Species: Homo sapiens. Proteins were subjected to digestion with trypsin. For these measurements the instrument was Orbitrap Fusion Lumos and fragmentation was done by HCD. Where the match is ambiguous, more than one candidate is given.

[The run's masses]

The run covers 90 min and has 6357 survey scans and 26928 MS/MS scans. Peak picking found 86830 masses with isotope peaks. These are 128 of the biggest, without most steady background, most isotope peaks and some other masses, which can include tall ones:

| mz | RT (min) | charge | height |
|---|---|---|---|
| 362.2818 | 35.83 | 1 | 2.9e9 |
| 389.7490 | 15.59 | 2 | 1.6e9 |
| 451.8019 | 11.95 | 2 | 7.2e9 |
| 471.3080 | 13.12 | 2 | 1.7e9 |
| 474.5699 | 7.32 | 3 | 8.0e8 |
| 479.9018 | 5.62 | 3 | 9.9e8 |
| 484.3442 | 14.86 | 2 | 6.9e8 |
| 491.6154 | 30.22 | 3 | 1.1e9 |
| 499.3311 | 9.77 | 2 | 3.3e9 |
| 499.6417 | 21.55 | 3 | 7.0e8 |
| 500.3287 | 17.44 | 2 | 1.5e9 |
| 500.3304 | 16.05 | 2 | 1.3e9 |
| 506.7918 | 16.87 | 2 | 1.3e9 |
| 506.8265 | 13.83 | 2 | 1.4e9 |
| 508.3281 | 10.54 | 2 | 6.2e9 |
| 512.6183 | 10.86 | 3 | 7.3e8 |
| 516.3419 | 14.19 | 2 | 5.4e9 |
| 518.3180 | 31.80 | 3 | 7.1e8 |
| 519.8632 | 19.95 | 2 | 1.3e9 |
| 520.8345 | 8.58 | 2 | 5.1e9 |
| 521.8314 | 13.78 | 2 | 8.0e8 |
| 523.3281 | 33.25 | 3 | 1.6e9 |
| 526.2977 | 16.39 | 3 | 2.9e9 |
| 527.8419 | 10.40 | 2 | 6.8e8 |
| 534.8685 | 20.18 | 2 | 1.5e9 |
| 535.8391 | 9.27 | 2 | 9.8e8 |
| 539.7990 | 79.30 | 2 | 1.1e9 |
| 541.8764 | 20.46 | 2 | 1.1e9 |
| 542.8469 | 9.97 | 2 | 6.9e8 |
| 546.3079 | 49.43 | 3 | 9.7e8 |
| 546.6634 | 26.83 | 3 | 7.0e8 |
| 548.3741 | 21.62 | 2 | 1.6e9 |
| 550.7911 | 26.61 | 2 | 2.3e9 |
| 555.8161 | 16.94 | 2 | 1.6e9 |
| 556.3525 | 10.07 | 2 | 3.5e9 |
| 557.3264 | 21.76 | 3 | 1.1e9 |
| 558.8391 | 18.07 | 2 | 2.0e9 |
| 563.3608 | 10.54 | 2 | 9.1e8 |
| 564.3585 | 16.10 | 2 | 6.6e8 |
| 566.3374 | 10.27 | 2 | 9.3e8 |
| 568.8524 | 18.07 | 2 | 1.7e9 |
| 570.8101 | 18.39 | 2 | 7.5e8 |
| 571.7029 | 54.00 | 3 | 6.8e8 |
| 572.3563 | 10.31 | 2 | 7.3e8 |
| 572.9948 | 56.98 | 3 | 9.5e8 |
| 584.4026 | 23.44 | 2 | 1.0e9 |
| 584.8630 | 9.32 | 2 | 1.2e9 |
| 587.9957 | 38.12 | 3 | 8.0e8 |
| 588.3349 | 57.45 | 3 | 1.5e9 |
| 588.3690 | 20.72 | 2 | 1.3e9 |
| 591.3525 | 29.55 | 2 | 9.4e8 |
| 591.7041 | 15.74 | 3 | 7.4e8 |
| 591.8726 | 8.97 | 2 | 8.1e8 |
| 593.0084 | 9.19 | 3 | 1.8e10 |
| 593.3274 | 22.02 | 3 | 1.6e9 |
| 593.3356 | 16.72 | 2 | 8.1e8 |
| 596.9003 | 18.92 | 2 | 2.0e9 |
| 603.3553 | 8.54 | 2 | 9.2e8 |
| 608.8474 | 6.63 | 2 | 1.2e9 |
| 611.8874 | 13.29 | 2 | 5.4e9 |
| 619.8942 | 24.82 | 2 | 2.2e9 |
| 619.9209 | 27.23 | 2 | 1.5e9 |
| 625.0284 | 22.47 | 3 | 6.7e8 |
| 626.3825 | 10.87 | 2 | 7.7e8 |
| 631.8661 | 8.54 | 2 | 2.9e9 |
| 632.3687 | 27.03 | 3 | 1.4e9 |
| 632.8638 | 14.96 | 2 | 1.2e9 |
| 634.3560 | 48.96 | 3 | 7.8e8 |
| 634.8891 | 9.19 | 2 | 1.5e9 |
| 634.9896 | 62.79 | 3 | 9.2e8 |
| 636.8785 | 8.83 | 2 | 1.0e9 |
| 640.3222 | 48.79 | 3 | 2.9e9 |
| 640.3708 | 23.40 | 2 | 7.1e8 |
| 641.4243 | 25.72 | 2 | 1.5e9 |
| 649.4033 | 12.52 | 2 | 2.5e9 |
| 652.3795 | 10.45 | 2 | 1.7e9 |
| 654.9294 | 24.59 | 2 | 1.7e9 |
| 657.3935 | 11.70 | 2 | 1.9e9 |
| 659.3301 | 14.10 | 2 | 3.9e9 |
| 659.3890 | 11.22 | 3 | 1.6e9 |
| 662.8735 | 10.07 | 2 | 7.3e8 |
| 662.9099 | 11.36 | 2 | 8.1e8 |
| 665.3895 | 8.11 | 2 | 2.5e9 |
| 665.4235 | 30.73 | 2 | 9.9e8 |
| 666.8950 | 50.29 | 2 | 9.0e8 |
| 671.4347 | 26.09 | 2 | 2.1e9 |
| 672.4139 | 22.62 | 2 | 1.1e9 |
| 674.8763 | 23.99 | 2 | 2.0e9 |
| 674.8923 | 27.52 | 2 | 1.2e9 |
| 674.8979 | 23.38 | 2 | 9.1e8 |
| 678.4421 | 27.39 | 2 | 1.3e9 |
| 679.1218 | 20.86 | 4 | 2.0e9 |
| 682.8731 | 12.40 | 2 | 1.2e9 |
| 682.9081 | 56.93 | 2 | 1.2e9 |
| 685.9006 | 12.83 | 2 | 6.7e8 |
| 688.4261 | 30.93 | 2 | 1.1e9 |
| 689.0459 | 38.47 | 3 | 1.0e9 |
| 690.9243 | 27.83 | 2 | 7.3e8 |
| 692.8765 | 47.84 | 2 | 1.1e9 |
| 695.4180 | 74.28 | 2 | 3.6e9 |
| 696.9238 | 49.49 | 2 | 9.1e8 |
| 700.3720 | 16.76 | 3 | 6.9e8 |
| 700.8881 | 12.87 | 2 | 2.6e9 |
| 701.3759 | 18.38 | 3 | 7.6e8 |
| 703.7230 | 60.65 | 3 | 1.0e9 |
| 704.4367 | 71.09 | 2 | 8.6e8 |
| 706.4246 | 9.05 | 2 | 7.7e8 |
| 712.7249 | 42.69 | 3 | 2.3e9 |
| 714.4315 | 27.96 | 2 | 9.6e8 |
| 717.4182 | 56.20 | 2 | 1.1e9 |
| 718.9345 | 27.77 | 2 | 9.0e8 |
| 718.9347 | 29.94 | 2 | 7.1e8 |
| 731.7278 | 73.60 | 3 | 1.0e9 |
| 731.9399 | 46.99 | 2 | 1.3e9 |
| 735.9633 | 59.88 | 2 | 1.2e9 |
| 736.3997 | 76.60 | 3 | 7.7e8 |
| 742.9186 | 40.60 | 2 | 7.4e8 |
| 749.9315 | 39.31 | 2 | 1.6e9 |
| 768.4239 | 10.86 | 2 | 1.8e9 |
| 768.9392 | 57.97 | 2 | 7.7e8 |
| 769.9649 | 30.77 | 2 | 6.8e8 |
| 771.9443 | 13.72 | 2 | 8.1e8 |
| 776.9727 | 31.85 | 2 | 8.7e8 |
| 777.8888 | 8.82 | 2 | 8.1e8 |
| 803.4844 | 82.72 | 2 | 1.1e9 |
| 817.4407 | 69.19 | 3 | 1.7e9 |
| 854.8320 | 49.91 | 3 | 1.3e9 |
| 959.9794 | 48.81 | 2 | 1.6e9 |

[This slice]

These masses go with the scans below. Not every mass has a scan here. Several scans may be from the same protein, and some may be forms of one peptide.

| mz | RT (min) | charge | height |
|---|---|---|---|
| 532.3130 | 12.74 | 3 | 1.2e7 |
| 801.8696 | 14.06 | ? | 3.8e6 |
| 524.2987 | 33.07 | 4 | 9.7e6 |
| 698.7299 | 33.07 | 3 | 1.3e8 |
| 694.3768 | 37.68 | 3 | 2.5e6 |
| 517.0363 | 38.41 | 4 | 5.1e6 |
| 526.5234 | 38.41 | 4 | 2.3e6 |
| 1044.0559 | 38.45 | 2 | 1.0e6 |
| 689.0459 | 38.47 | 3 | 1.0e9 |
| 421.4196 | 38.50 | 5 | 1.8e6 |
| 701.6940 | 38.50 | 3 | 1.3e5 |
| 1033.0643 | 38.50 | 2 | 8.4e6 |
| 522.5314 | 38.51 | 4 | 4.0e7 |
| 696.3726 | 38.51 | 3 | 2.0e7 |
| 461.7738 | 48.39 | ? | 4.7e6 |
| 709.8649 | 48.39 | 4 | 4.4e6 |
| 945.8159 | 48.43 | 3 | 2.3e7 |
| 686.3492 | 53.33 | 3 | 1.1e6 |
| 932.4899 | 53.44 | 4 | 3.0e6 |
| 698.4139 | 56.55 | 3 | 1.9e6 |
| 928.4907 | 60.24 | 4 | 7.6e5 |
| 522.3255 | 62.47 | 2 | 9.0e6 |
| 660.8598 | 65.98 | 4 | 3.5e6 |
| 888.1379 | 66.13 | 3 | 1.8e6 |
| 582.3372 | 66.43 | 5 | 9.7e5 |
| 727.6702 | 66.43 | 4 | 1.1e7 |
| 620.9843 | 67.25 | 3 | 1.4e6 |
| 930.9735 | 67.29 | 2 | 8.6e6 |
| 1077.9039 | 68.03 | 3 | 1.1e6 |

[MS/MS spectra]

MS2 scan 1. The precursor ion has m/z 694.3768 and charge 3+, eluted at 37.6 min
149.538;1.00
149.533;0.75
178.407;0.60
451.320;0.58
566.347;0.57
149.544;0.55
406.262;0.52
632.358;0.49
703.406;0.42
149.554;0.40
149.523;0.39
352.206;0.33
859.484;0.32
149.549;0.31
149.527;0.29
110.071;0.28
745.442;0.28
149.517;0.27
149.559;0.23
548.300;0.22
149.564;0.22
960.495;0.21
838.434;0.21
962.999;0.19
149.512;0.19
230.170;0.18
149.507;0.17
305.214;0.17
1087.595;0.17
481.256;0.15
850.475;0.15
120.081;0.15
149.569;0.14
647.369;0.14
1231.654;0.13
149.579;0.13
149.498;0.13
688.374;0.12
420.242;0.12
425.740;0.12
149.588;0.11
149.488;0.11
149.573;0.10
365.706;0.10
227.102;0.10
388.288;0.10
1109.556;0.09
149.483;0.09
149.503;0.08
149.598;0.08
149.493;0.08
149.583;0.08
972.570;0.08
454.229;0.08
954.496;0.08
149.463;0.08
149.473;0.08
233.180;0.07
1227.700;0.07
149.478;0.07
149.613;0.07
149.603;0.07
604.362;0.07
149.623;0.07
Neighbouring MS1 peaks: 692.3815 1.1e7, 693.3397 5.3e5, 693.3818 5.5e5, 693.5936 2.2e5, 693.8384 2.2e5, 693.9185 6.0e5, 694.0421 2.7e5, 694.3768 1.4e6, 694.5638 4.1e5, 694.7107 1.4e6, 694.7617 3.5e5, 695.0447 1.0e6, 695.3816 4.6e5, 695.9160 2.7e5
Likeliest peptide: unknown

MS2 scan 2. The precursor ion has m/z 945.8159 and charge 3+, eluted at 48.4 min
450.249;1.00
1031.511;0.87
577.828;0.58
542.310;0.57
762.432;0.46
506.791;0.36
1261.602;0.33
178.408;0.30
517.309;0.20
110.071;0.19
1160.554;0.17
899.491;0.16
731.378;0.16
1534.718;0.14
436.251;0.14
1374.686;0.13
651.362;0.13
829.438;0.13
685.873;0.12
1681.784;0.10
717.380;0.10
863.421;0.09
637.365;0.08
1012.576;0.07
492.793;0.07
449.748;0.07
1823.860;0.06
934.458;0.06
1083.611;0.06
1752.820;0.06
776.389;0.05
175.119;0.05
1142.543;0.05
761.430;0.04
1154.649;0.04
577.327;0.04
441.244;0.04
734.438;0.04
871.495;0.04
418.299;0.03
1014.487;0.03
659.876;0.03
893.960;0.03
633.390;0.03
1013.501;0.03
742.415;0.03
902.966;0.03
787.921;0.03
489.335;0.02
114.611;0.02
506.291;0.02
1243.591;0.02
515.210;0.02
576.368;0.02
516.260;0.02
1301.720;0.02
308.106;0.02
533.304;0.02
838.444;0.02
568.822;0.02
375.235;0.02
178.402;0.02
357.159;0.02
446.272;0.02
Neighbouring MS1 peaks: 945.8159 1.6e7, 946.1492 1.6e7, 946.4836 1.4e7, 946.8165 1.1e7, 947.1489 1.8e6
Likeliest peptide: [TMTpro]-LASGEHIAAFC[Carbamidomethyl]LTEPASGSDAASIR
How sure: 0.99
From: Complex I assembly factor ACAD9, mitochondrial (ACAD9, Q9H845)
Ion assignments: 175.119 -> y1; 375.235 -> y3; 446.272 -> y4; 517.309 -> y5; 776.389 -> y8; 863.421 -> y9; 934.458 -> y10; 1031.511 -> y11; 516.260 -> y11++; 1160.554 -> y12; 1261.602 -> y13; 1374.686 -> y14; 1534.718 -> y15; 1681.784 -> y16; 1752.820 -> y17; 1823.860 -> y18; 418.299 -> b1; 489.335 -> b2; 576.368 -> b3; 633.390 -> b4; 762.432 -> b5; 899.491 -> b6; 450.249 -> b6++; 1012.576 -> b7; 506.791 -> b7++; 1083.611 -> b8; 542.310 -> b8++; 1154.649 -> b9; 577.828 -> b9++; 1301.720 -> b10; 651.362 -> b10++; 731.378 -> b11++; 787.921 -> b12++; 838.444 -> b13++; 902.966 -> b14++; 1013.501 -> y11-H2O; 1014.487 -> y11-NH3; 1142.543 -> y12-H2O; 1243.591 -> y13-H2O; 441.244 -> b6-H2O++; 533.304 -> b8-H2O++; 568.822 -> b9-H2O++; 829.438 -> b13-H2O++; 893.960 -> b14-H2O++; 734.438 -> a5; 871.495 -> a6; 308.106 -> internal-FC[Carbamidomethyl]; 515.210 -> internal-PASGSD; 110.071 -> imm. H

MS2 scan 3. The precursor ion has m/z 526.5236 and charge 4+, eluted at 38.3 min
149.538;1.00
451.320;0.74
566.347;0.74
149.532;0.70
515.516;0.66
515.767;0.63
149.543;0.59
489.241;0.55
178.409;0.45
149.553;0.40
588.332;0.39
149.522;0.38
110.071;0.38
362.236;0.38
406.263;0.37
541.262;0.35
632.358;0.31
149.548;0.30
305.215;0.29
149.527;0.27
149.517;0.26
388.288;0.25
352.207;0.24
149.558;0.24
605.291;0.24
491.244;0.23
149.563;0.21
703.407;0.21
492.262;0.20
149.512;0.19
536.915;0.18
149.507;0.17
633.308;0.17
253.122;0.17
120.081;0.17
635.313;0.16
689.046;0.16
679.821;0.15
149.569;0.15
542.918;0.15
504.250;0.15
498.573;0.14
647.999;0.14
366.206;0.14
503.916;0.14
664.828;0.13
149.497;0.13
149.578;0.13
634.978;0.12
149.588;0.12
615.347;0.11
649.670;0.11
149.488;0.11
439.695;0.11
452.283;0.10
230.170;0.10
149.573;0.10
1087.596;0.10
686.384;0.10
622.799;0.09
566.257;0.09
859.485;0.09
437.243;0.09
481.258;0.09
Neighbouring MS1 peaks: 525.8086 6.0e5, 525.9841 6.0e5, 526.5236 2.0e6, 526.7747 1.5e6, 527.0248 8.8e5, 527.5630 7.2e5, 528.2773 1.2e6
Likeliest peptide: [TMTpro]-TPELNLDQFHDK[TMTpro] plus a calcium ion in place of two protons (+37.947 Da), site not determined
How sure: 0.90
From: Calnexin (CANX, P27824)
Ion assignments: 451.320 -> y1; 566.347 -> y2; 703.407 -> y3; 352.207 -> y3++; 566.257 -> y6++; 622.799 -> y7++; 679.821 -> y8++; 491.244 -> y9+++; 406.263 -> b1; 632.358 -> b3; 859.485 -> b5; 686.384 -> y3-NH3; 481.258 -> y5-NH3++; 110.071 -> imm. H; 120.081 -> imm. F; 305.215 -> whole tag

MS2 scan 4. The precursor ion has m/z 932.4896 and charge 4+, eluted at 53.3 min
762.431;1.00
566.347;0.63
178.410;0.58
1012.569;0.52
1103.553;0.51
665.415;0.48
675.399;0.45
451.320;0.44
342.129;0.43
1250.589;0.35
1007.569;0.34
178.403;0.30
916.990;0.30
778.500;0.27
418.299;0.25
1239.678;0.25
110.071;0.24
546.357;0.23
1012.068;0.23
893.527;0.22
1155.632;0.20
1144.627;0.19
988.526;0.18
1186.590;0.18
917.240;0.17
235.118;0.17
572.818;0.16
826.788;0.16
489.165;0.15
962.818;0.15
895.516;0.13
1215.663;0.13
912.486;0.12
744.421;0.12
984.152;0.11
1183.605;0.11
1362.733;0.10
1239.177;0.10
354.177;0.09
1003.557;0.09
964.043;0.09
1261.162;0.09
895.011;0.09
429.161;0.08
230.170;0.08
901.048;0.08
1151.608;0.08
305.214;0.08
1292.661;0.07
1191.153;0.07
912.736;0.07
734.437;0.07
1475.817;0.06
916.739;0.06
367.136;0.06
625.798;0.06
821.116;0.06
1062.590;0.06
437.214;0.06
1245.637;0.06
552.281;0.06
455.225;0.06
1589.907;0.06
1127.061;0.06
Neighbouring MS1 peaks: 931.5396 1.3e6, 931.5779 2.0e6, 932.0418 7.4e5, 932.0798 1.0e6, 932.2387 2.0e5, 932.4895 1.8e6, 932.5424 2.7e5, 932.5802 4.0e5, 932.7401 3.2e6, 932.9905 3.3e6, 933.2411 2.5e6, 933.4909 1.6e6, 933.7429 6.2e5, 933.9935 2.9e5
Likeliest peptide: [TMTpro]-LQESPEDM[Oxidation]PAGQTPHTVILFAHNDLVDK[TMTpro]
How sure: 0.99
From: DNA replication licensing factor MCM4 (MCM4, P33991)
Ion assignments: 451.320 -> y1; 566.347 -> y2; 665.415 -> y3; 778.500 -> y4; 893.527 -> y5; 1007.569 -> y6; 1144.627 -> y7; 572.818 -> y7++; 1215.663 -> y8; 1362.733 -> y9; 1475.817 -> y10; 895.011 -> y13++; 1012.068 -> y15++; 1062.590 -> y16++; 1239.177 -> y20++; 418.299 -> b1; 546.357 -> b2; 675.399 -> b3; 762.431 -> b4; 988.526 -> b6; 1103.553 -> b7; 1250.589 -> b8; 1003.557 -> y15-NH3++; 744.421 -> b4-H2O; 1186.590 -> b8-CH4SO; 734.437 -> a4; 235.118 -> internal-PH; 342.129 -> internal-PED; 354.177 -> internal-PAGQ; 367.136 -> internal-HND; 429.161 -> internal-SPED; 437.214 -> internal-TPHT; 455.225 -> internal-PAGQT; 489.165 -> internal-PEDM[Oxidation]; 552.281 -> internal-PAGQTP; 110.071 -> imm. H; 305.214 -> whole tag; 895.516 -> y13++ isotope; 1012.569 -> y15++ isotope; 1239.678 -> y20++ isotope

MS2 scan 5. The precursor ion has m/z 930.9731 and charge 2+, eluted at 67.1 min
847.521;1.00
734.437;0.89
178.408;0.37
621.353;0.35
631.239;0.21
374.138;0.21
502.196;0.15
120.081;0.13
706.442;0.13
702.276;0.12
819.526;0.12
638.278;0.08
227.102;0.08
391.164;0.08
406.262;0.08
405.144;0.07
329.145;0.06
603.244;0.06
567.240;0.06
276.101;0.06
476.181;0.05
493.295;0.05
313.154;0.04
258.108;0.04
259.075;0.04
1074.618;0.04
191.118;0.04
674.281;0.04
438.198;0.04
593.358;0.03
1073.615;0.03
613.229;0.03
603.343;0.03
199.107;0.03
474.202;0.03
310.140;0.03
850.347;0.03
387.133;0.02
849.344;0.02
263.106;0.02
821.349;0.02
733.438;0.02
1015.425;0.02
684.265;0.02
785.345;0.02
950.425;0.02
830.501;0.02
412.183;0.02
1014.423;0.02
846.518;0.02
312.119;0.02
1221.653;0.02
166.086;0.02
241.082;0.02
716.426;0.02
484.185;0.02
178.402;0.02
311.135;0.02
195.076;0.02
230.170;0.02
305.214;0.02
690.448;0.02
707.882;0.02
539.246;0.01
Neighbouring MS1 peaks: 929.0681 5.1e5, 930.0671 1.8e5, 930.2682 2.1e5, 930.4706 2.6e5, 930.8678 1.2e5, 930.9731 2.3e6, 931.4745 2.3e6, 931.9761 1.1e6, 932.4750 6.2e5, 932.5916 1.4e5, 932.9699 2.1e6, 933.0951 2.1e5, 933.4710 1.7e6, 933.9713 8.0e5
Likeliest peptide: [TMTpro]-TSQLIPEM[Oxidation]QEAFF
How sure: 0.99
From: DNA replication licensing factor MCM4 (MCM4, P33991)
Ion assignments: 166.086 -> y1; 313.154 -> y2; 1014.423 -> y8; 406.262 -> b1; 493.295 -> b2; 621.353 -> b3; 734.437 -> b4; 847.521 -> b5; 1073.615 -> b7; 950.425 -> y8-CH4SO; 603.343 -> b3-H2O; 716.426 -> b4-H2O; 830.501 -> b5-NH3; 593.358 -> a3; 706.442 -> a4; 819.526 -> a5; 199.107 -> internal-PE-CO; 227.102 -> internal-PE; 258.108 -> internal-QE; 276.101 -> internal-M[Oxidation]Q; 311.135 -> internal-QEA-H2O; 329.145 -> internal-QEA; 374.138 -> internal-PEM[Oxidation]; 387.133 -> internal-EM[Oxidation]Q-H2O; 405.144 -> internal-EM[Oxidation]Q; 476.181 -> internal-M[Oxidation]QEA; 502.196 -> internal-PEM[Oxidation]Q; 631.239 -> internal-PEM[Oxidation]QE; 702.276 -> internal-PEM[Oxidation]QEA; 120.081 -> imm. F; 305.214 -> whole tag; 1015.425 -> y8 isotope; 1074.618 -> b7 isotope

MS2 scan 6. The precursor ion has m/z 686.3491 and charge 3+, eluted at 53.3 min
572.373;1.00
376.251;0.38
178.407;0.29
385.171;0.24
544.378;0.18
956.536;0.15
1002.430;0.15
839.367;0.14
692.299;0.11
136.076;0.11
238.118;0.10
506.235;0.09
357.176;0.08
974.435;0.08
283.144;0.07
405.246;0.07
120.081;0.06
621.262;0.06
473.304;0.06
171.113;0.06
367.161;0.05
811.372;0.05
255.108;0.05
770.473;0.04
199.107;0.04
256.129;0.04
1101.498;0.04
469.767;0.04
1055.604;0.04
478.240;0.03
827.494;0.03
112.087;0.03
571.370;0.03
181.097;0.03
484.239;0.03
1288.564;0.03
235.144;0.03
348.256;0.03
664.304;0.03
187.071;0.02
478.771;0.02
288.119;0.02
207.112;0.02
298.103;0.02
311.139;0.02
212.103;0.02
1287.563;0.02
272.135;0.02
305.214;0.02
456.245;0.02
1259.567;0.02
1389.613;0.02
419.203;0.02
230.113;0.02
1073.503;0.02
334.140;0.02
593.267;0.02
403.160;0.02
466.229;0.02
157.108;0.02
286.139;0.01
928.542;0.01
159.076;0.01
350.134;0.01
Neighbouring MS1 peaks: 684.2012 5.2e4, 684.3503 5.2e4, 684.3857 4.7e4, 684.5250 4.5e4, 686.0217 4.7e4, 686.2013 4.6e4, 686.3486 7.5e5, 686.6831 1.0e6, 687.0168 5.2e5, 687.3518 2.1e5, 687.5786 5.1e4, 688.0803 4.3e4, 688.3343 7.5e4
Likeliest peptide: [TMTpro]-APVPTGEVYFADSFD[Dehydrated]R
How sure: 0.70
Alternative assignments: other (0.30)
From: Calnexin (CANX, P27824), if the peptide is right
Ion assignments: 272.135 -> y2; 419.203 -> y3; 506.235 -> y4; 621.262 -> y5; 692.299 -> y6; 839.367 -> y7; 1002.430 -> y8; 1101.498 -> y9; 1287.563 -> y11; 376.251 -> b1; 473.304 -> b2; 572.373 -> b3; 770.473 -> b5; 827.494 -> b6; 956.536 -> b7; 1055.604 -> b8; 157.108 -> y1-H2O; 255.108 -> y2-NH3; 348.256 -> a1; 544.378 -> a3; 928.542 -> a7; 159.076 -> internal-TG; 171.113 -> internal-PT-CO; 181.097 -> internal-PT-H2O; 187.071 -> internal-GE; 199.107 -> internal-PT; 238.118 -> internal-PTG-H2O; 256.129 -> internal-PTG; 283.144 -> internal-YF-CO; 286.139 -> internal-GEV; 288.119 -> internal-TGE; 311.139 -> internal-YF; 334.140 -> internal-FAD; 350.134 -> internal-DSF; 385.171 -> internal-PTGE; 484.239 -> internal-PTGEV; 112.087 -> imm. R-NH3; 120.081 -> imm. F; 136.076 -> imm. Y; 305.214 -> whole tag; 1288.564 -> y11 isotope

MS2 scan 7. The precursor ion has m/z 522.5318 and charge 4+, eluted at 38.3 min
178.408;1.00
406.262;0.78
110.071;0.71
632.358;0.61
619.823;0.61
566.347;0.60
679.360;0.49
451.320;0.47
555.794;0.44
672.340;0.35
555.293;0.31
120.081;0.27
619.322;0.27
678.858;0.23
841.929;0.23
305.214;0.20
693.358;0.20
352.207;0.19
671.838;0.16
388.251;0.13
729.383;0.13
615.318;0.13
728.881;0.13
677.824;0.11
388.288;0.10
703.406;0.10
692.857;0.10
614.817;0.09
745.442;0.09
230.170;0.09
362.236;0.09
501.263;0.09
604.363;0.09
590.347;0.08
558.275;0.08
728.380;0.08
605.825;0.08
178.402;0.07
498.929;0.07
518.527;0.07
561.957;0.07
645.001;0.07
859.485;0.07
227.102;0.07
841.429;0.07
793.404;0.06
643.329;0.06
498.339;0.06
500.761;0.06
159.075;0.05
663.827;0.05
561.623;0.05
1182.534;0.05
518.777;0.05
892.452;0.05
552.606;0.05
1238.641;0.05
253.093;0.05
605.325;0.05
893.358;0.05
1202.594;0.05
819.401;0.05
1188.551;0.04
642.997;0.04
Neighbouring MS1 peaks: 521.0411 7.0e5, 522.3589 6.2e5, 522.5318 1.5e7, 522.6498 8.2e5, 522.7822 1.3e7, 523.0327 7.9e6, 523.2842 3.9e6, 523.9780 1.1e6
Against scan 3, this peptide measures about 15.97 Da lighter. Shared peaks include that scan's b1, b3, b5, y1, y2, y3 and y3++. Moved by the same mass, divided by the ion's charge: that scan's y6++ to 558.275, y7++ to 614.817, y8++ to 671.838.
Likeliest peptide: [TMTpro]-TPELNLDQFHDK[TMTpro], carrying a sodium ion in place of a proton (+21.982 Da) at an undetermined site
How sure: 0.90
From: Calnexin (CANX, P27824)
Ion assignments: 451.320 -> y1; 566.347 -> y2; 703.406 -> y3; 352.207 -> y3++; 558.275 -> y6++; 614.817 -> y7++; 671.838 -> y8++; 728.380 -> y9++; 841.429 -> y11++; 406.262 -> b1; 632.358 -> b3; 745.442 -> b4; 859.485 -> b5; 604.363 -> a3; 110.071 -> imm. H; 120.081 -> imm. F; 305.214 -> whole tag; 615.318 -> y7++ isotope; 728.881 -> y9++ isotope; 729.383 -> y9++ 2nd isotope

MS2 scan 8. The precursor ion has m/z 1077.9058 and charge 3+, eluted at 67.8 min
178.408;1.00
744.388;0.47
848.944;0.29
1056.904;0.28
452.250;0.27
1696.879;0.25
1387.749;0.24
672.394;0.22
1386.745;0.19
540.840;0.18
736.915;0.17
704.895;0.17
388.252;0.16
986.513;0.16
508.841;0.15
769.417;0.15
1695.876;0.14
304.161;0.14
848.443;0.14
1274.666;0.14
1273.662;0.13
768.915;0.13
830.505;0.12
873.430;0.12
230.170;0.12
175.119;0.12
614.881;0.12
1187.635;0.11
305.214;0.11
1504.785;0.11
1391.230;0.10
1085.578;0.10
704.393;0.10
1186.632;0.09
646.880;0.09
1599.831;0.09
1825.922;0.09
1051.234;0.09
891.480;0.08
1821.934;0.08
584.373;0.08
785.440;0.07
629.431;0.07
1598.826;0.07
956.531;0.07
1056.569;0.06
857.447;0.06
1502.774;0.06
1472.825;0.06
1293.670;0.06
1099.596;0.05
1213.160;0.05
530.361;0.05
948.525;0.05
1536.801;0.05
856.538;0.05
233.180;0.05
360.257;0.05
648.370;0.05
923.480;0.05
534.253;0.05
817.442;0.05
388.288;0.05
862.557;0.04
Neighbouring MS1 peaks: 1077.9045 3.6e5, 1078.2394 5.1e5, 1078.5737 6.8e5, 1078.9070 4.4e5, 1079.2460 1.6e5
Likeliest peptide: [TMTpro]-M[Oxidation]PVK[TMTpro]PDDEPPDLSSIIEPITEER
How sure: 0.99
From: Chromodomain-helicase-DNA-binding protein 7 (CHD7, Q9P2D1)
Ion assignments: 175.119 -> y1; 304.161 -> y2; 534.253 -> y4; 744.388 -> y6; 873.430 -> y7; 986.513 -> y8; 1099.596 -> y9; 1186.632 -> y10; 1273.662 -> y11; 1386.745 -> y12; 1598.826 -> y14; 1695.876 -> y15; 848.443 -> y15++; 452.250 -> b1; 648.370 -> b3; 540.840 -> b4++; 646.880 -> b6++; 704.393 -> b7++; 768.915 -> b8++; 817.442 -> b9++; 923.480 -> b11++; 584.373 -> b3-CH4SO; 1472.825 -> b8-CH4SO; 857.447 -> b10-NH3++; 1056.569 -> precursor-CH4SO+++; 629.431 -> internal-PVK[TMTpro]; 956.531 -> internal-PVK[TMTpro]PDD; 305.214 -> whole tag; 704.895 -> b7++ isotope; 769.417 -> b8++ isotope; 1187.635 -> y10 isotope; 1274.666 -> y11 isotope; 1387.749 -> y12 isotope; 1599.831 -> y14 isotope; 1696.879 -> y15 isotope

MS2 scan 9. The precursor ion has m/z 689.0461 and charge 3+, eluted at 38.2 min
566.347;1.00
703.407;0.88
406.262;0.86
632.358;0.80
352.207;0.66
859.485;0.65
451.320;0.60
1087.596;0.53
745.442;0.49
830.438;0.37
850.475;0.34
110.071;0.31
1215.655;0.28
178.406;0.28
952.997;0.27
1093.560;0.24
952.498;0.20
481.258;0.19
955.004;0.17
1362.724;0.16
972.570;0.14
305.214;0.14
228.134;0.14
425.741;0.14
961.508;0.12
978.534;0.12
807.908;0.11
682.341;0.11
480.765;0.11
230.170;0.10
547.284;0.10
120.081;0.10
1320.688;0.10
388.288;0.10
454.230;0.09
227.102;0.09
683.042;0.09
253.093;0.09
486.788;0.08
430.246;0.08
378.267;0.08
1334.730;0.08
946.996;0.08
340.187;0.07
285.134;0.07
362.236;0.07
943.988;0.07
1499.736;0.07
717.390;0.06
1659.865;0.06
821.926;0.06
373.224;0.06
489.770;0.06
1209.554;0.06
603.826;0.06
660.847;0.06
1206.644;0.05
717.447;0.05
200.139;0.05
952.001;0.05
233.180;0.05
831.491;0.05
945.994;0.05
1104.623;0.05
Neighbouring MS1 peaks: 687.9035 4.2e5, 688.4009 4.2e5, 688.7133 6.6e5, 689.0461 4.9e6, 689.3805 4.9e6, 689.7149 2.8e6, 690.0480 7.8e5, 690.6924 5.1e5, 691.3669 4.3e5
Relative to scan 7, this peptide measures about 21.98 Da lighter. Recurring here: that scan's b1, b3, b4, b5, y1, y2, y3 and y3++. Moved by the same mass, divided by the ion's charge: scan 7's y6++ to 547.284, y7++ to 603.826, y8++ to 660.847, y9++ to 717.390, y11++ to 830.438.
Likeliest peptide: [TMTpro]-TPELNLDQFHDK[TMTpro]
How sure: 0.99
From: Calnexin (CANX, P27824)
Ion assignments: 451.320 -> y1; 566.347 -> y2; 703.407 -> y3; 352.207 -> y3++; 850.475 -> y4; 425.741 -> y4++; 978.534 -> y5; 489.770 -> y5++; 1093.560 -> y6; 547.284 -> y6++; 1206.644 -> y7; 603.826 -> y7++; 1320.688 -> y8; 660.847 -> y8++; 717.390 -> y9++; 1659.865 -> y11; 830.438 -> y11++; 406.262 -> b1; 632.358 -> b3; 745.442 -> b4; 859.485 -> b5; 972.570 -> b6; 1087.596 -> b7; 1215.655 -> b8; 1362.724 -> b9; 807.908 -> b11++; 961.508 -> y5-NH3; 480.765 -> y5-H2O++; 481.258 -> y5-NH3++; 821.926 -> y11-NH3++; 378.267 -> a1; 717.447 -> a4; 831.491 -> a5; 1334.730 -> a9; 683.042 -> precursor-H2O+++; 200.139 -> internal-LN-CO; 227.102 -> internal-PE; 228.134 -> internal-LN; 253.093 -> internal-HD; 285.134 -> internal-FH; 340.187 -> internal-PEL; 454.230 -> internal-PELN; 682.341 -> internal-PELNLD; 110.071 -> imm. H; 120.081 -> imm. F; 305.214 -> whole tag

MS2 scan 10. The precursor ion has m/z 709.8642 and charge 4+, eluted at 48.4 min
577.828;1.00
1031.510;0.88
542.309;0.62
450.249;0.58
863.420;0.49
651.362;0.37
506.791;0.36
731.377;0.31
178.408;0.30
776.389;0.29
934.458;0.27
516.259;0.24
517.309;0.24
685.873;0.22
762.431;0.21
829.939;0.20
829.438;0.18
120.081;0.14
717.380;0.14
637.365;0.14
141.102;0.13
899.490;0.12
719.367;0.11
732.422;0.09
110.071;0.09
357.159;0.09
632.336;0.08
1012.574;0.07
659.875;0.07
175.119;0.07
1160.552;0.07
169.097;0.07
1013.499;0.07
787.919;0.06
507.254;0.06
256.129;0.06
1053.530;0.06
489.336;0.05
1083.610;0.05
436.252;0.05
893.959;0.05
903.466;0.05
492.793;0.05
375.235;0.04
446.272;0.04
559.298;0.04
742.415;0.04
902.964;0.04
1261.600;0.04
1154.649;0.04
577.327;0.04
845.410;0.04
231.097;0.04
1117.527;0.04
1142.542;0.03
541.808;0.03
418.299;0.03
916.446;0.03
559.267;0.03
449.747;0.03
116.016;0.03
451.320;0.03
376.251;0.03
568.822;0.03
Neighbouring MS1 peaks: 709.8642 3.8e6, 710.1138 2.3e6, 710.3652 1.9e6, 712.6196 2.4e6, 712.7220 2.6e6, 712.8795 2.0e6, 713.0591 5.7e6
Likeliest peptide: [TMTpro]-LASGEHIAAFC[Carbamidomethyl]LTEPASGSDAASIR isolated at M+1
How sure: 0.99
From: Complex I assembly factor ACAD9, mitochondrial (ACAD9, Q9H845)
Ion assignments: 175.119 -> y1; 375.235 -> y3; 446.272 -> y4; 517.309 -> y5; 632.336 -> y6; 719.367 -> y7; 776.389 -> y8; 863.420 -> y9; 934.458 -> y10; 1031.510 -> y11; 516.259 -> y11++; 1160.552 -> y12; 1261.600 -> y13; 418.299 -> b1; 489.336 -> b2; 762.431 -> b5; 899.490 -> b6; 450.249 -> b6++; 1012.574 -> b7; 506.791 -> b7++; 1083.610 -> b8; 542.309 -> b8++; 1154.649 -> b9; 577.828 -> b9++; 651.362 -> b10++; 731.377 -> b11++; 787.919 -> b12++; 902.964 -> b14++; 845.410 -> y9-H2O; 916.446 -> y10-H2O; 1013.499 -> y11-H2O; 507.254 -> y11-H2O++; 1142.542 -> y12-H2O; 568.822 -> b9-H2O++; 829.438 -> b13-H2O++; 893.959 -> b14-H2O++; 141.102 -> internal-PA-CO; 169.097 -> internal-PA; 231.097 -> internal-TE; 256.129 -> internal-PAS; 110.071 -> imm. H; 120.081 -> imm. F; 829.939 -> b13-H2O++ isotope; 903.466 -> b14++ isotope

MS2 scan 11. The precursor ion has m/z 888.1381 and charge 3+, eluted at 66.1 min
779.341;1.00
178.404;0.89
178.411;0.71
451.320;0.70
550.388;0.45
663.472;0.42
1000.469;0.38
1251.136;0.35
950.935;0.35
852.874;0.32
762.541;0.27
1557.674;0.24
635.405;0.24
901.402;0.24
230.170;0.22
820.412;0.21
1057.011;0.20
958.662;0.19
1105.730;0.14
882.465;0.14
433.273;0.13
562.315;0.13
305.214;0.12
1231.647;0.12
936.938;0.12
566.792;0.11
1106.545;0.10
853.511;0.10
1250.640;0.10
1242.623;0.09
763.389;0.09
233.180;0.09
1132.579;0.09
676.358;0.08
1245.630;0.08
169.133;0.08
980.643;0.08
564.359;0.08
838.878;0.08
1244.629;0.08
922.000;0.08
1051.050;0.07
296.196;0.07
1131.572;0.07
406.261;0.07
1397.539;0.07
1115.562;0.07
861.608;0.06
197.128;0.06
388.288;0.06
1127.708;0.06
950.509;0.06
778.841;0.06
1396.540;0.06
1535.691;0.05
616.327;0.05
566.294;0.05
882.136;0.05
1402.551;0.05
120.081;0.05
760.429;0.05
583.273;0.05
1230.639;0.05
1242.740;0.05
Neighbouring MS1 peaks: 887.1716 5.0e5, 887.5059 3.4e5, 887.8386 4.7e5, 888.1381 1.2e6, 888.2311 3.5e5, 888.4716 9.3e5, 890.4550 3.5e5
Likeliest peptide: none found

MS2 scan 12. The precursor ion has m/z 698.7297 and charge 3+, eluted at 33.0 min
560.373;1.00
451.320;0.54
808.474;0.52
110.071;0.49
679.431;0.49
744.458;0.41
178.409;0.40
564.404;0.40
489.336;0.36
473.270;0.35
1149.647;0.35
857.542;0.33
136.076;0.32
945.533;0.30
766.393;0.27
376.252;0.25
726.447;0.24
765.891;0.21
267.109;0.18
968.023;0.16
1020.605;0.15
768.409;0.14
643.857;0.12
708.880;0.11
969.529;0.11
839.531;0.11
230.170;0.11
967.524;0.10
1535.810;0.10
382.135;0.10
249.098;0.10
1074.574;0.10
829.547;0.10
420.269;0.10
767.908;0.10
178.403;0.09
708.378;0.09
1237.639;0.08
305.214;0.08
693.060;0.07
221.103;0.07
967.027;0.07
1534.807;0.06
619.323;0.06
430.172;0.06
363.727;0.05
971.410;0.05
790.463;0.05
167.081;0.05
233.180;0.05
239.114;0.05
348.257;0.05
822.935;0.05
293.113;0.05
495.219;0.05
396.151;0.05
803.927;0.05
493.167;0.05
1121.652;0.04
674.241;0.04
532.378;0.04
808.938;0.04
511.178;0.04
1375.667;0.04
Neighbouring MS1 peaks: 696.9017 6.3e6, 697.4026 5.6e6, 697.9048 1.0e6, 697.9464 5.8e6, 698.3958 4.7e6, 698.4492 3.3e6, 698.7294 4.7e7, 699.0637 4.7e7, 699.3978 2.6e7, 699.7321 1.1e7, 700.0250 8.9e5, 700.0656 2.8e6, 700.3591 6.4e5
Likeliest peptide: [TMTpro]-ALAPSIYEHEDIK[TMTpro]
How sure: 0.99
From: DNA replication licensing factor MCM4 (MCM4, P33991)
Ion assignments: 451.320 -> y1; 564.404 -> y2; 679.431 -> y3; 808.474 -> y4; 945.533 -> y5; 473.270 -> y5++; 1074.574 -> y6; 1237.639 -> y7; 619.323 -> y7++; 1534.807 -> y10; 767.908 -> y10++; 376.252 -> b1; 489.336 -> b2; 560.373 -> b3; 744.458 -> b5; 857.542 -> b6; 1020.605 -> b7; 1149.647 -> b8; 643.857 -> b9++; 708.378 -> b10++; 765.891 -> b11++; 790.463 -> y4-H2O; 726.447 -> b5-H2O; 839.531 -> b6-H2O; 348.257 -> a1; 532.378 -> a3; 829.547 -> a6; 1121.652 -> a8; 693.060 -> precursor-NH3+++; 239.114 -> internal-EH-CO; 249.098 -> internal-EH-H2O; 267.109 -> internal-EH; 293.113 -> internal-YE; 382.135 -> internal-HED; 396.151 -> internal-EHE; 430.172 -> internal-YEH; 495.219 -> internal-HEDI; 511.178 -> internal-EHED; 110.071 -> imm. H; 136.076 -> imm. Y; 305.214 -> whole tag; 708.880 -> b10++ isotope; 766.393 -> b11++ isotope; 768.409 -> y10++ isotope; 1535.810 -> y10 isotope

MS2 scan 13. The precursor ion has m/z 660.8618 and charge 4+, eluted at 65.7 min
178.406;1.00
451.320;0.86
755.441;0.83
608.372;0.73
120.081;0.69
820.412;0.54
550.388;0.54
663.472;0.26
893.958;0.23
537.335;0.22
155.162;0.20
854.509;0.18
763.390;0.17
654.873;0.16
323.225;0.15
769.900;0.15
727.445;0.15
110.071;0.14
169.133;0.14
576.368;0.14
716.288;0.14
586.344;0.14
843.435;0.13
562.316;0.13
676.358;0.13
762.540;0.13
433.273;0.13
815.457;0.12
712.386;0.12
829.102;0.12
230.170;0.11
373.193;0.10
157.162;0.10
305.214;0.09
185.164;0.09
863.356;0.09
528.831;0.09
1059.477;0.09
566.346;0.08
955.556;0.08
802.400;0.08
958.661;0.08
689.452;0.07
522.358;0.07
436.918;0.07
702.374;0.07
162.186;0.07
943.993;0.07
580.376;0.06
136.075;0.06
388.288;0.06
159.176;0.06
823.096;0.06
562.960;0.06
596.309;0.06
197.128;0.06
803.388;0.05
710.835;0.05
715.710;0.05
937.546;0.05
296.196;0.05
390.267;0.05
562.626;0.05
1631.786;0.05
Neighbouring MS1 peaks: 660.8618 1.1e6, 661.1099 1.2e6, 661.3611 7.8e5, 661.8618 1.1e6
Likeliest peptide: [TMTpro]-QENSGPPENYDFPVVIVK[TMTpro]
How sure: 0.99
From: Transcription intermediary factor 1-alpha (TRIM24, O15164)
Ion assignments: 451.320 -> y1; 550.388 -> y2; 663.472 -> y3; 762.540 -> y4; 958.661 -> y6; 433.273 -> b1; 562.316 -> b2; 676.358 -> b3; 763.390 -> b4; 820.412 -> b5; 802.400 -> b5-H2O; 803.388 -> b5-NH3; 296.196 -> internal-PVV; 716.288 -> internal-PPENYD; 120.081 -> imm. F; 136.075 -> imm. Y; 305.214 -> whole tag

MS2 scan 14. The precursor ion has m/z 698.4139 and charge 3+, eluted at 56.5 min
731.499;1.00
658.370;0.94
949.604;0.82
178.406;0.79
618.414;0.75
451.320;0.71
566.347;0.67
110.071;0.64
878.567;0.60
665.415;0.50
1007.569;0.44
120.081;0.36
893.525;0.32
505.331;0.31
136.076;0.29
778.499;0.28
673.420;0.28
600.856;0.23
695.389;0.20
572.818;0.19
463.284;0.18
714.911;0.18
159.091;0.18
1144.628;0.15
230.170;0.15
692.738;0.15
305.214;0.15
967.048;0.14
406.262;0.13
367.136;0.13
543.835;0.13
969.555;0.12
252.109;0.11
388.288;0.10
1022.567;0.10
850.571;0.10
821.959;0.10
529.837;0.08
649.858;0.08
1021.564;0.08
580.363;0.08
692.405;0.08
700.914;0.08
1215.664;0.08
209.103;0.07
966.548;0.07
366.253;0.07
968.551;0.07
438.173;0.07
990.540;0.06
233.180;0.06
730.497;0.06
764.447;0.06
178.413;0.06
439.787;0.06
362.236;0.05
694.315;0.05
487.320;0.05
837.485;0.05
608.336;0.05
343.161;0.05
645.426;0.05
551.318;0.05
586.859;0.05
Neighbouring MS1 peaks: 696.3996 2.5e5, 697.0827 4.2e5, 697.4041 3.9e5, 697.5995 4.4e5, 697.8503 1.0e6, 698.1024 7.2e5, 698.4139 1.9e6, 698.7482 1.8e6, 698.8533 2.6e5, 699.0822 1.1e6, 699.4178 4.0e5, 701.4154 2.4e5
Compared with scan 4, the neutral mass is about 1633.71 Da lighter. Recurring here: that scan's y2, y3, y4, y5, y6, y7, y7++ and y8.
Likeliest peptide: [TMTpro]-TVILFAHNDLVDK[TMTpro]
How sure: 0.99
From: DNA replication licensing factor MCM4 (MCM4, P33991)
Ion assignments: 451.320 -> y1; 566.347 -> y2; 665.415 -> y3; 778.499 -> y4; 893.525 -> y5; 1007.569 -> y6; 1144.628 -> y7; 572.818 -> y7++; 1215.664 -> y8; 608.336 -> y8++; 406.262 -> b1; 505.331 -> b2; 618.414 -> b3; 731.499 -> b4; 878.567 -> b5; 949.604 -> b6; 543.835 -> b7++; 600.856 -> b8++; 658.370 -> b9++; 714.911 -> b10++; 764.447 -> b11++; 821.959 -> b12++; 990.540 -> y6-NH3; 487.320 -> b2-H2O; 649.858 -> b9-NH3++; 850.571 -> a5; 692.405 -> precursor-H2O+++; 692.738 -> precursor-NH3+++; 209.103 -> internal-AH; 252.109 -> internal-HN; 343.161 -> internal-NDL; 367.136 -> internal-HND; 438.173 -> internal-AHND; 110.071 -> imm. H; 120.081 -> imm. F; 305.214 -> whole tag

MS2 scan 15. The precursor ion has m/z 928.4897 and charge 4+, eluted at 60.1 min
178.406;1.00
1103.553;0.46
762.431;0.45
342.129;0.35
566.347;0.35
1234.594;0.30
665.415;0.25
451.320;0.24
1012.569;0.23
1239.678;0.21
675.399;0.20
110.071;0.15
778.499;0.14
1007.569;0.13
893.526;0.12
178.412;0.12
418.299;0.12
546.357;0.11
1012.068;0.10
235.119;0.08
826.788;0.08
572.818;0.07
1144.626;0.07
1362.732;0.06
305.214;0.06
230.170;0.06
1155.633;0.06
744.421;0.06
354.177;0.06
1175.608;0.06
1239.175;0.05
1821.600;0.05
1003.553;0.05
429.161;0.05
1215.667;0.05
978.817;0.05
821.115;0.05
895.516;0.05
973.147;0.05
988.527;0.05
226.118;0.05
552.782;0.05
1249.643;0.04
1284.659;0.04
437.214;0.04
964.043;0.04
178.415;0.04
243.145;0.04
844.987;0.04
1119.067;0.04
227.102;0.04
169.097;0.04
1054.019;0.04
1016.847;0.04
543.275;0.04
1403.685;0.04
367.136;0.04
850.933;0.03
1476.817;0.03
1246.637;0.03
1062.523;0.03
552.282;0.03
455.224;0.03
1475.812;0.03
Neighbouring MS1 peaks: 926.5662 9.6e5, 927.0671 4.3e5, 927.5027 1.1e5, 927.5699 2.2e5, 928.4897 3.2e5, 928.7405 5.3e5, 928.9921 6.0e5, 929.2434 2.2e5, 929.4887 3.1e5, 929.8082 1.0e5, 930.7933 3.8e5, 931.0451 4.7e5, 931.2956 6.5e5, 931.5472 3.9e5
Against scan 4, the neutral mass is about 16.00 Da lighter. Shared peaks include that scan's y6, y7, y7++, y8, y9, y10, y15++ and y20++. Shifted by that mass: that scan's b8 to 1234.594.
Likeliest peptide: [TMTpro]-LQESPEDMPAGQTPHTVILFAHNDLVDK[TMTpro]
How sure: 0.99
From: DNA replication licensing factor MCM4 (MCM4, P33991)
Ion assignments: 451.320 -> y1; 566.347 -> y2; 665.415 -> y3; 778.499 -> y4; 893.526 -> y5; 1007.569 -> y6; 1144.626 -> y7; 572.818 -> y7++; 1215.667 -> y8; 1362.732 -> y9; 1475.812 -> y10; 1012.068 -> y15++; 1239.175 -> y20++; 418.299 -> b1; 546.357 -> b2; 675.399 -> b3; 762.431 -> b4; 988.527 -> b6; 1103.553 -> b7; 1234.594 -> b8; 1003.553 -> y15-NH3++; 744.421 -> b4-H2O; 169.097 -> internal-PA; 226.118 -> internal-PAG; 227.102 -> internal-PE; 235.119 -> internal-PH; 342.129 -> internal-PED; 354.177 -> internal-PAGQ; 367.136 -> internal-HND; 429.161 -> internal-SPED; 437.214 -> internal-TPHT; 455.224 -> internal-PAGQT; 552.282 -> internal-PAGQTP; 110.071 -> imm. H; 305.214 -> whole tag; 1012.569 -> y15++ isotope; 1476.817 -> y10 isotope

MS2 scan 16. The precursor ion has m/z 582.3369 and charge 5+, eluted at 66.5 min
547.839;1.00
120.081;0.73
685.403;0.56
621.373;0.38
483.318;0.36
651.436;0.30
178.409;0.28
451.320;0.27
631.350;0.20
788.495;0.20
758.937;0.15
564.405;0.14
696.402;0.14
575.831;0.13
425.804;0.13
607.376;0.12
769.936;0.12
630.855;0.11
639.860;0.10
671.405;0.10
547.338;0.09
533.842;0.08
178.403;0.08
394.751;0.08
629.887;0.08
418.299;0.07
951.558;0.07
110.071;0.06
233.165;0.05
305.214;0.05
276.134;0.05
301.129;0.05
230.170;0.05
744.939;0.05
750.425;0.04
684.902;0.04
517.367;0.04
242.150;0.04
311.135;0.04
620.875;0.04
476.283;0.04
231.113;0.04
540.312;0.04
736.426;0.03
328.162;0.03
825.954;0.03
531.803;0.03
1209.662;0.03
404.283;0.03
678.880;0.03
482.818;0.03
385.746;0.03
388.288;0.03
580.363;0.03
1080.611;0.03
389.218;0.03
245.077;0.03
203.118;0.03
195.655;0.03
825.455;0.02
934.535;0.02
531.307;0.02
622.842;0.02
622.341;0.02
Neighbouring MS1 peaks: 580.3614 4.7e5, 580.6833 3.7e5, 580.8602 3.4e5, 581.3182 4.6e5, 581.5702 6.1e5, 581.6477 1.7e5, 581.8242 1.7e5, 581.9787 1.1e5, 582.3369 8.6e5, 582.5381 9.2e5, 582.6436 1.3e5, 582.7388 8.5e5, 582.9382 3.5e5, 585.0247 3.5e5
Likeliest peptide: [TMTpro]-IK[TMTpro]DEFQFLQAQYHSLK[TMTpro]
How sure: 0.99
From: Transducin-like enhancer protein 3 (TLE3, Q04726)
Ion assignments: 451.320 -> y1; 564.405 -> y2; 651.436 -> y3; 788.495 -> y4; 394.751 -> y4++; 951.558 -> y5; 476.283 -> y5++; 540.312 -> y6++; 575.831 -> y7++; 639.860 -> y8++; 696.402 -> y9++; 769.936 -> y10++; 418.299 -> b1; 425.804 -> b2++; 483.318 -> b3++; 547.839 -> b4++; 621.373 -> b5++; 685.403 -> b6++; 758.937 -> b7++; 385.746 -> y4-H2O++; 934.535 -> y5-NH3; 531.307 -> y6-H2O++; 531.803 -> y6-NH3++; 630.855 -> y8-H2O++; 631.350 -> y8-NH3++; 825.455 -> y11-NH3++; 750.425 -> b7-NH3++; 242.150 -> internal-LQ; 245.077 -> internal-DE; 276.134 -> internal-FQ; 301.129 -> internal-YH; 328.162 -> internal-QAQ; 389.218 -> internal-QFL; 110.071 -> imm. H; 120.081 -> imm. F; 305.214 -> whole tag; 825.954 -> y11-NH3++ isotope

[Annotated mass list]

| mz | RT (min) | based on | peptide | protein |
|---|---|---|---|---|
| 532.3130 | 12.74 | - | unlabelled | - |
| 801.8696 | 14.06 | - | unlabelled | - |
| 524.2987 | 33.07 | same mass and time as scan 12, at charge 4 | [TMTpro]-ALAPSIYEHEDIK[TMTpro] | MCM4 |
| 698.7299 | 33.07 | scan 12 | [TMTpro]-ALAPSIYEHEDIK[TMTpro] | MCM4 |
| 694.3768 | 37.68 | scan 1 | unlabelled | - |
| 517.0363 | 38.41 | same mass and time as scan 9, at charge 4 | [TMTpro]-TPELNLDQFHDK[TMTpro] | CANX |
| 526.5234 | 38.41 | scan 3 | [TMTpro]-TPELNLDQFHDK[TMTpro] + a calcium ion in place of two protons (+37.947 Da) (site open) | CANX |
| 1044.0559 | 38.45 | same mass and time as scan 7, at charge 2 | [TMTpro]-TPELNLDQFHDK[TMTpro], carrying a sodium ion in place of a proton (+21.982 Da) at an undetermined site | CANX |
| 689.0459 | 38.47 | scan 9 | [TMTpro]-TPELNLDQFHDK[TMTpro] | CANX |
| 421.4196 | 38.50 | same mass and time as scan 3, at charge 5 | [TMTpro]-TPELNLDQFHDK[TMTpro], carrying a calcium ion in place of two protons (+37.947 Da) at an undetermined site | CANX |
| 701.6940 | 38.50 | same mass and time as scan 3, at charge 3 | [TMTpro]-TPELNLDQFHDK[TMTpro] with a calcium ion in place of two protons (+37.947 Da) (unlocalised) | CANX |
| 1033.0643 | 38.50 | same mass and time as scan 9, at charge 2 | [TMTpro]-TPELNLDQFHDK[TMTpro] | CANX |
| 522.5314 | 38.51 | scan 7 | [TMTpro]-TPELNLDQFHDK[TMTpro] + a sodium ion in place of a proton (+21.982 Da) (site open) | CANX |
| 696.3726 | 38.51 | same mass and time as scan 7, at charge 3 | [TMTpro]-TPELNLDQFHDK[TMTpro] and a sodium ion in place of a proton (+21.982 Da), position not fixed by the fragments | CANX |
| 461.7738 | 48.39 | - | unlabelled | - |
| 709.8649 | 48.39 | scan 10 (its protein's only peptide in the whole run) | [TMTpro]-LASGEHIAAFC[Carbamidomethyl]LTEPASGSDAASIR isolated at M+1 | ACAD9 (rests on one peptide) |
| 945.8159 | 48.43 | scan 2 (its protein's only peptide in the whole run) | [TMTpro]-LASGEHIAAFC[Carbamidomethyl]LTEPASGSDAASIR | ACAD9 (rests on one peptide) |
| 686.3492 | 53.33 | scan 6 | [TMTpro]-APVPTGEVYFADSFD[Dehydrated]R (uncertain) | CANX, if the peptide is right |
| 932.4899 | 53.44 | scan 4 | [TMTpro]-LQESPEDM[Oxidation]PAGQTPHTVILFAHNDLVDK[TMTpro] | MCM4 |
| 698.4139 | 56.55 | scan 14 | [TMTpro]-TVILFAHNDLVDK[TMTpro] | MCM4 |
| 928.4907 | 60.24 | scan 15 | [TMTpro]-LQESPEDMPAGQTPHTVILFAHNDLVDK[TMTpro] | MCM4 |
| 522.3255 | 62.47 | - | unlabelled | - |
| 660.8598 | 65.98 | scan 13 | [TMTpro]-QENSGPPENYDFPVVIVK[TMTpro] | TRIM24 |
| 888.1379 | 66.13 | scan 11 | unlabelled | - |
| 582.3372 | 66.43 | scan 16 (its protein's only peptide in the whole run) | [TMTpro]-IK[TMTpro]DEFQFLQAQYHSLK[TMTpro] | TLE3 (rests on one peptide) |
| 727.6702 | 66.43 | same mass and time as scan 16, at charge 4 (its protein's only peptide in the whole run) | [TMTpro]-IK[TMTpro]DEFQFLQAQYHSLK[TMTpro] | TLE3 (rests on one peptide) |
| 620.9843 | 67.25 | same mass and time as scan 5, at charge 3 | [TMTpro]-TSQLIPEM[Oxidation]QEAFF | MCM4 |
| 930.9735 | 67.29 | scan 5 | [TMTpro]-TSQLIPEM[Oxidation]QEAFF | MCM4 |
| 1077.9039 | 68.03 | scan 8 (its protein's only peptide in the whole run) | [TMTpro]-M[Oxidation]PVK[TMTpro]PDDEPPDLSSIIEPITEER | CHD7 (rests on one peptide) |

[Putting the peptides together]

- Scans 4, 5, 12, 14 and 15: 4 peptides of DNA replication licensing factor MCM4 (MCM4, P33991). These scans cover residues 292-304, 354-381 and 465-477 of its 863 residues.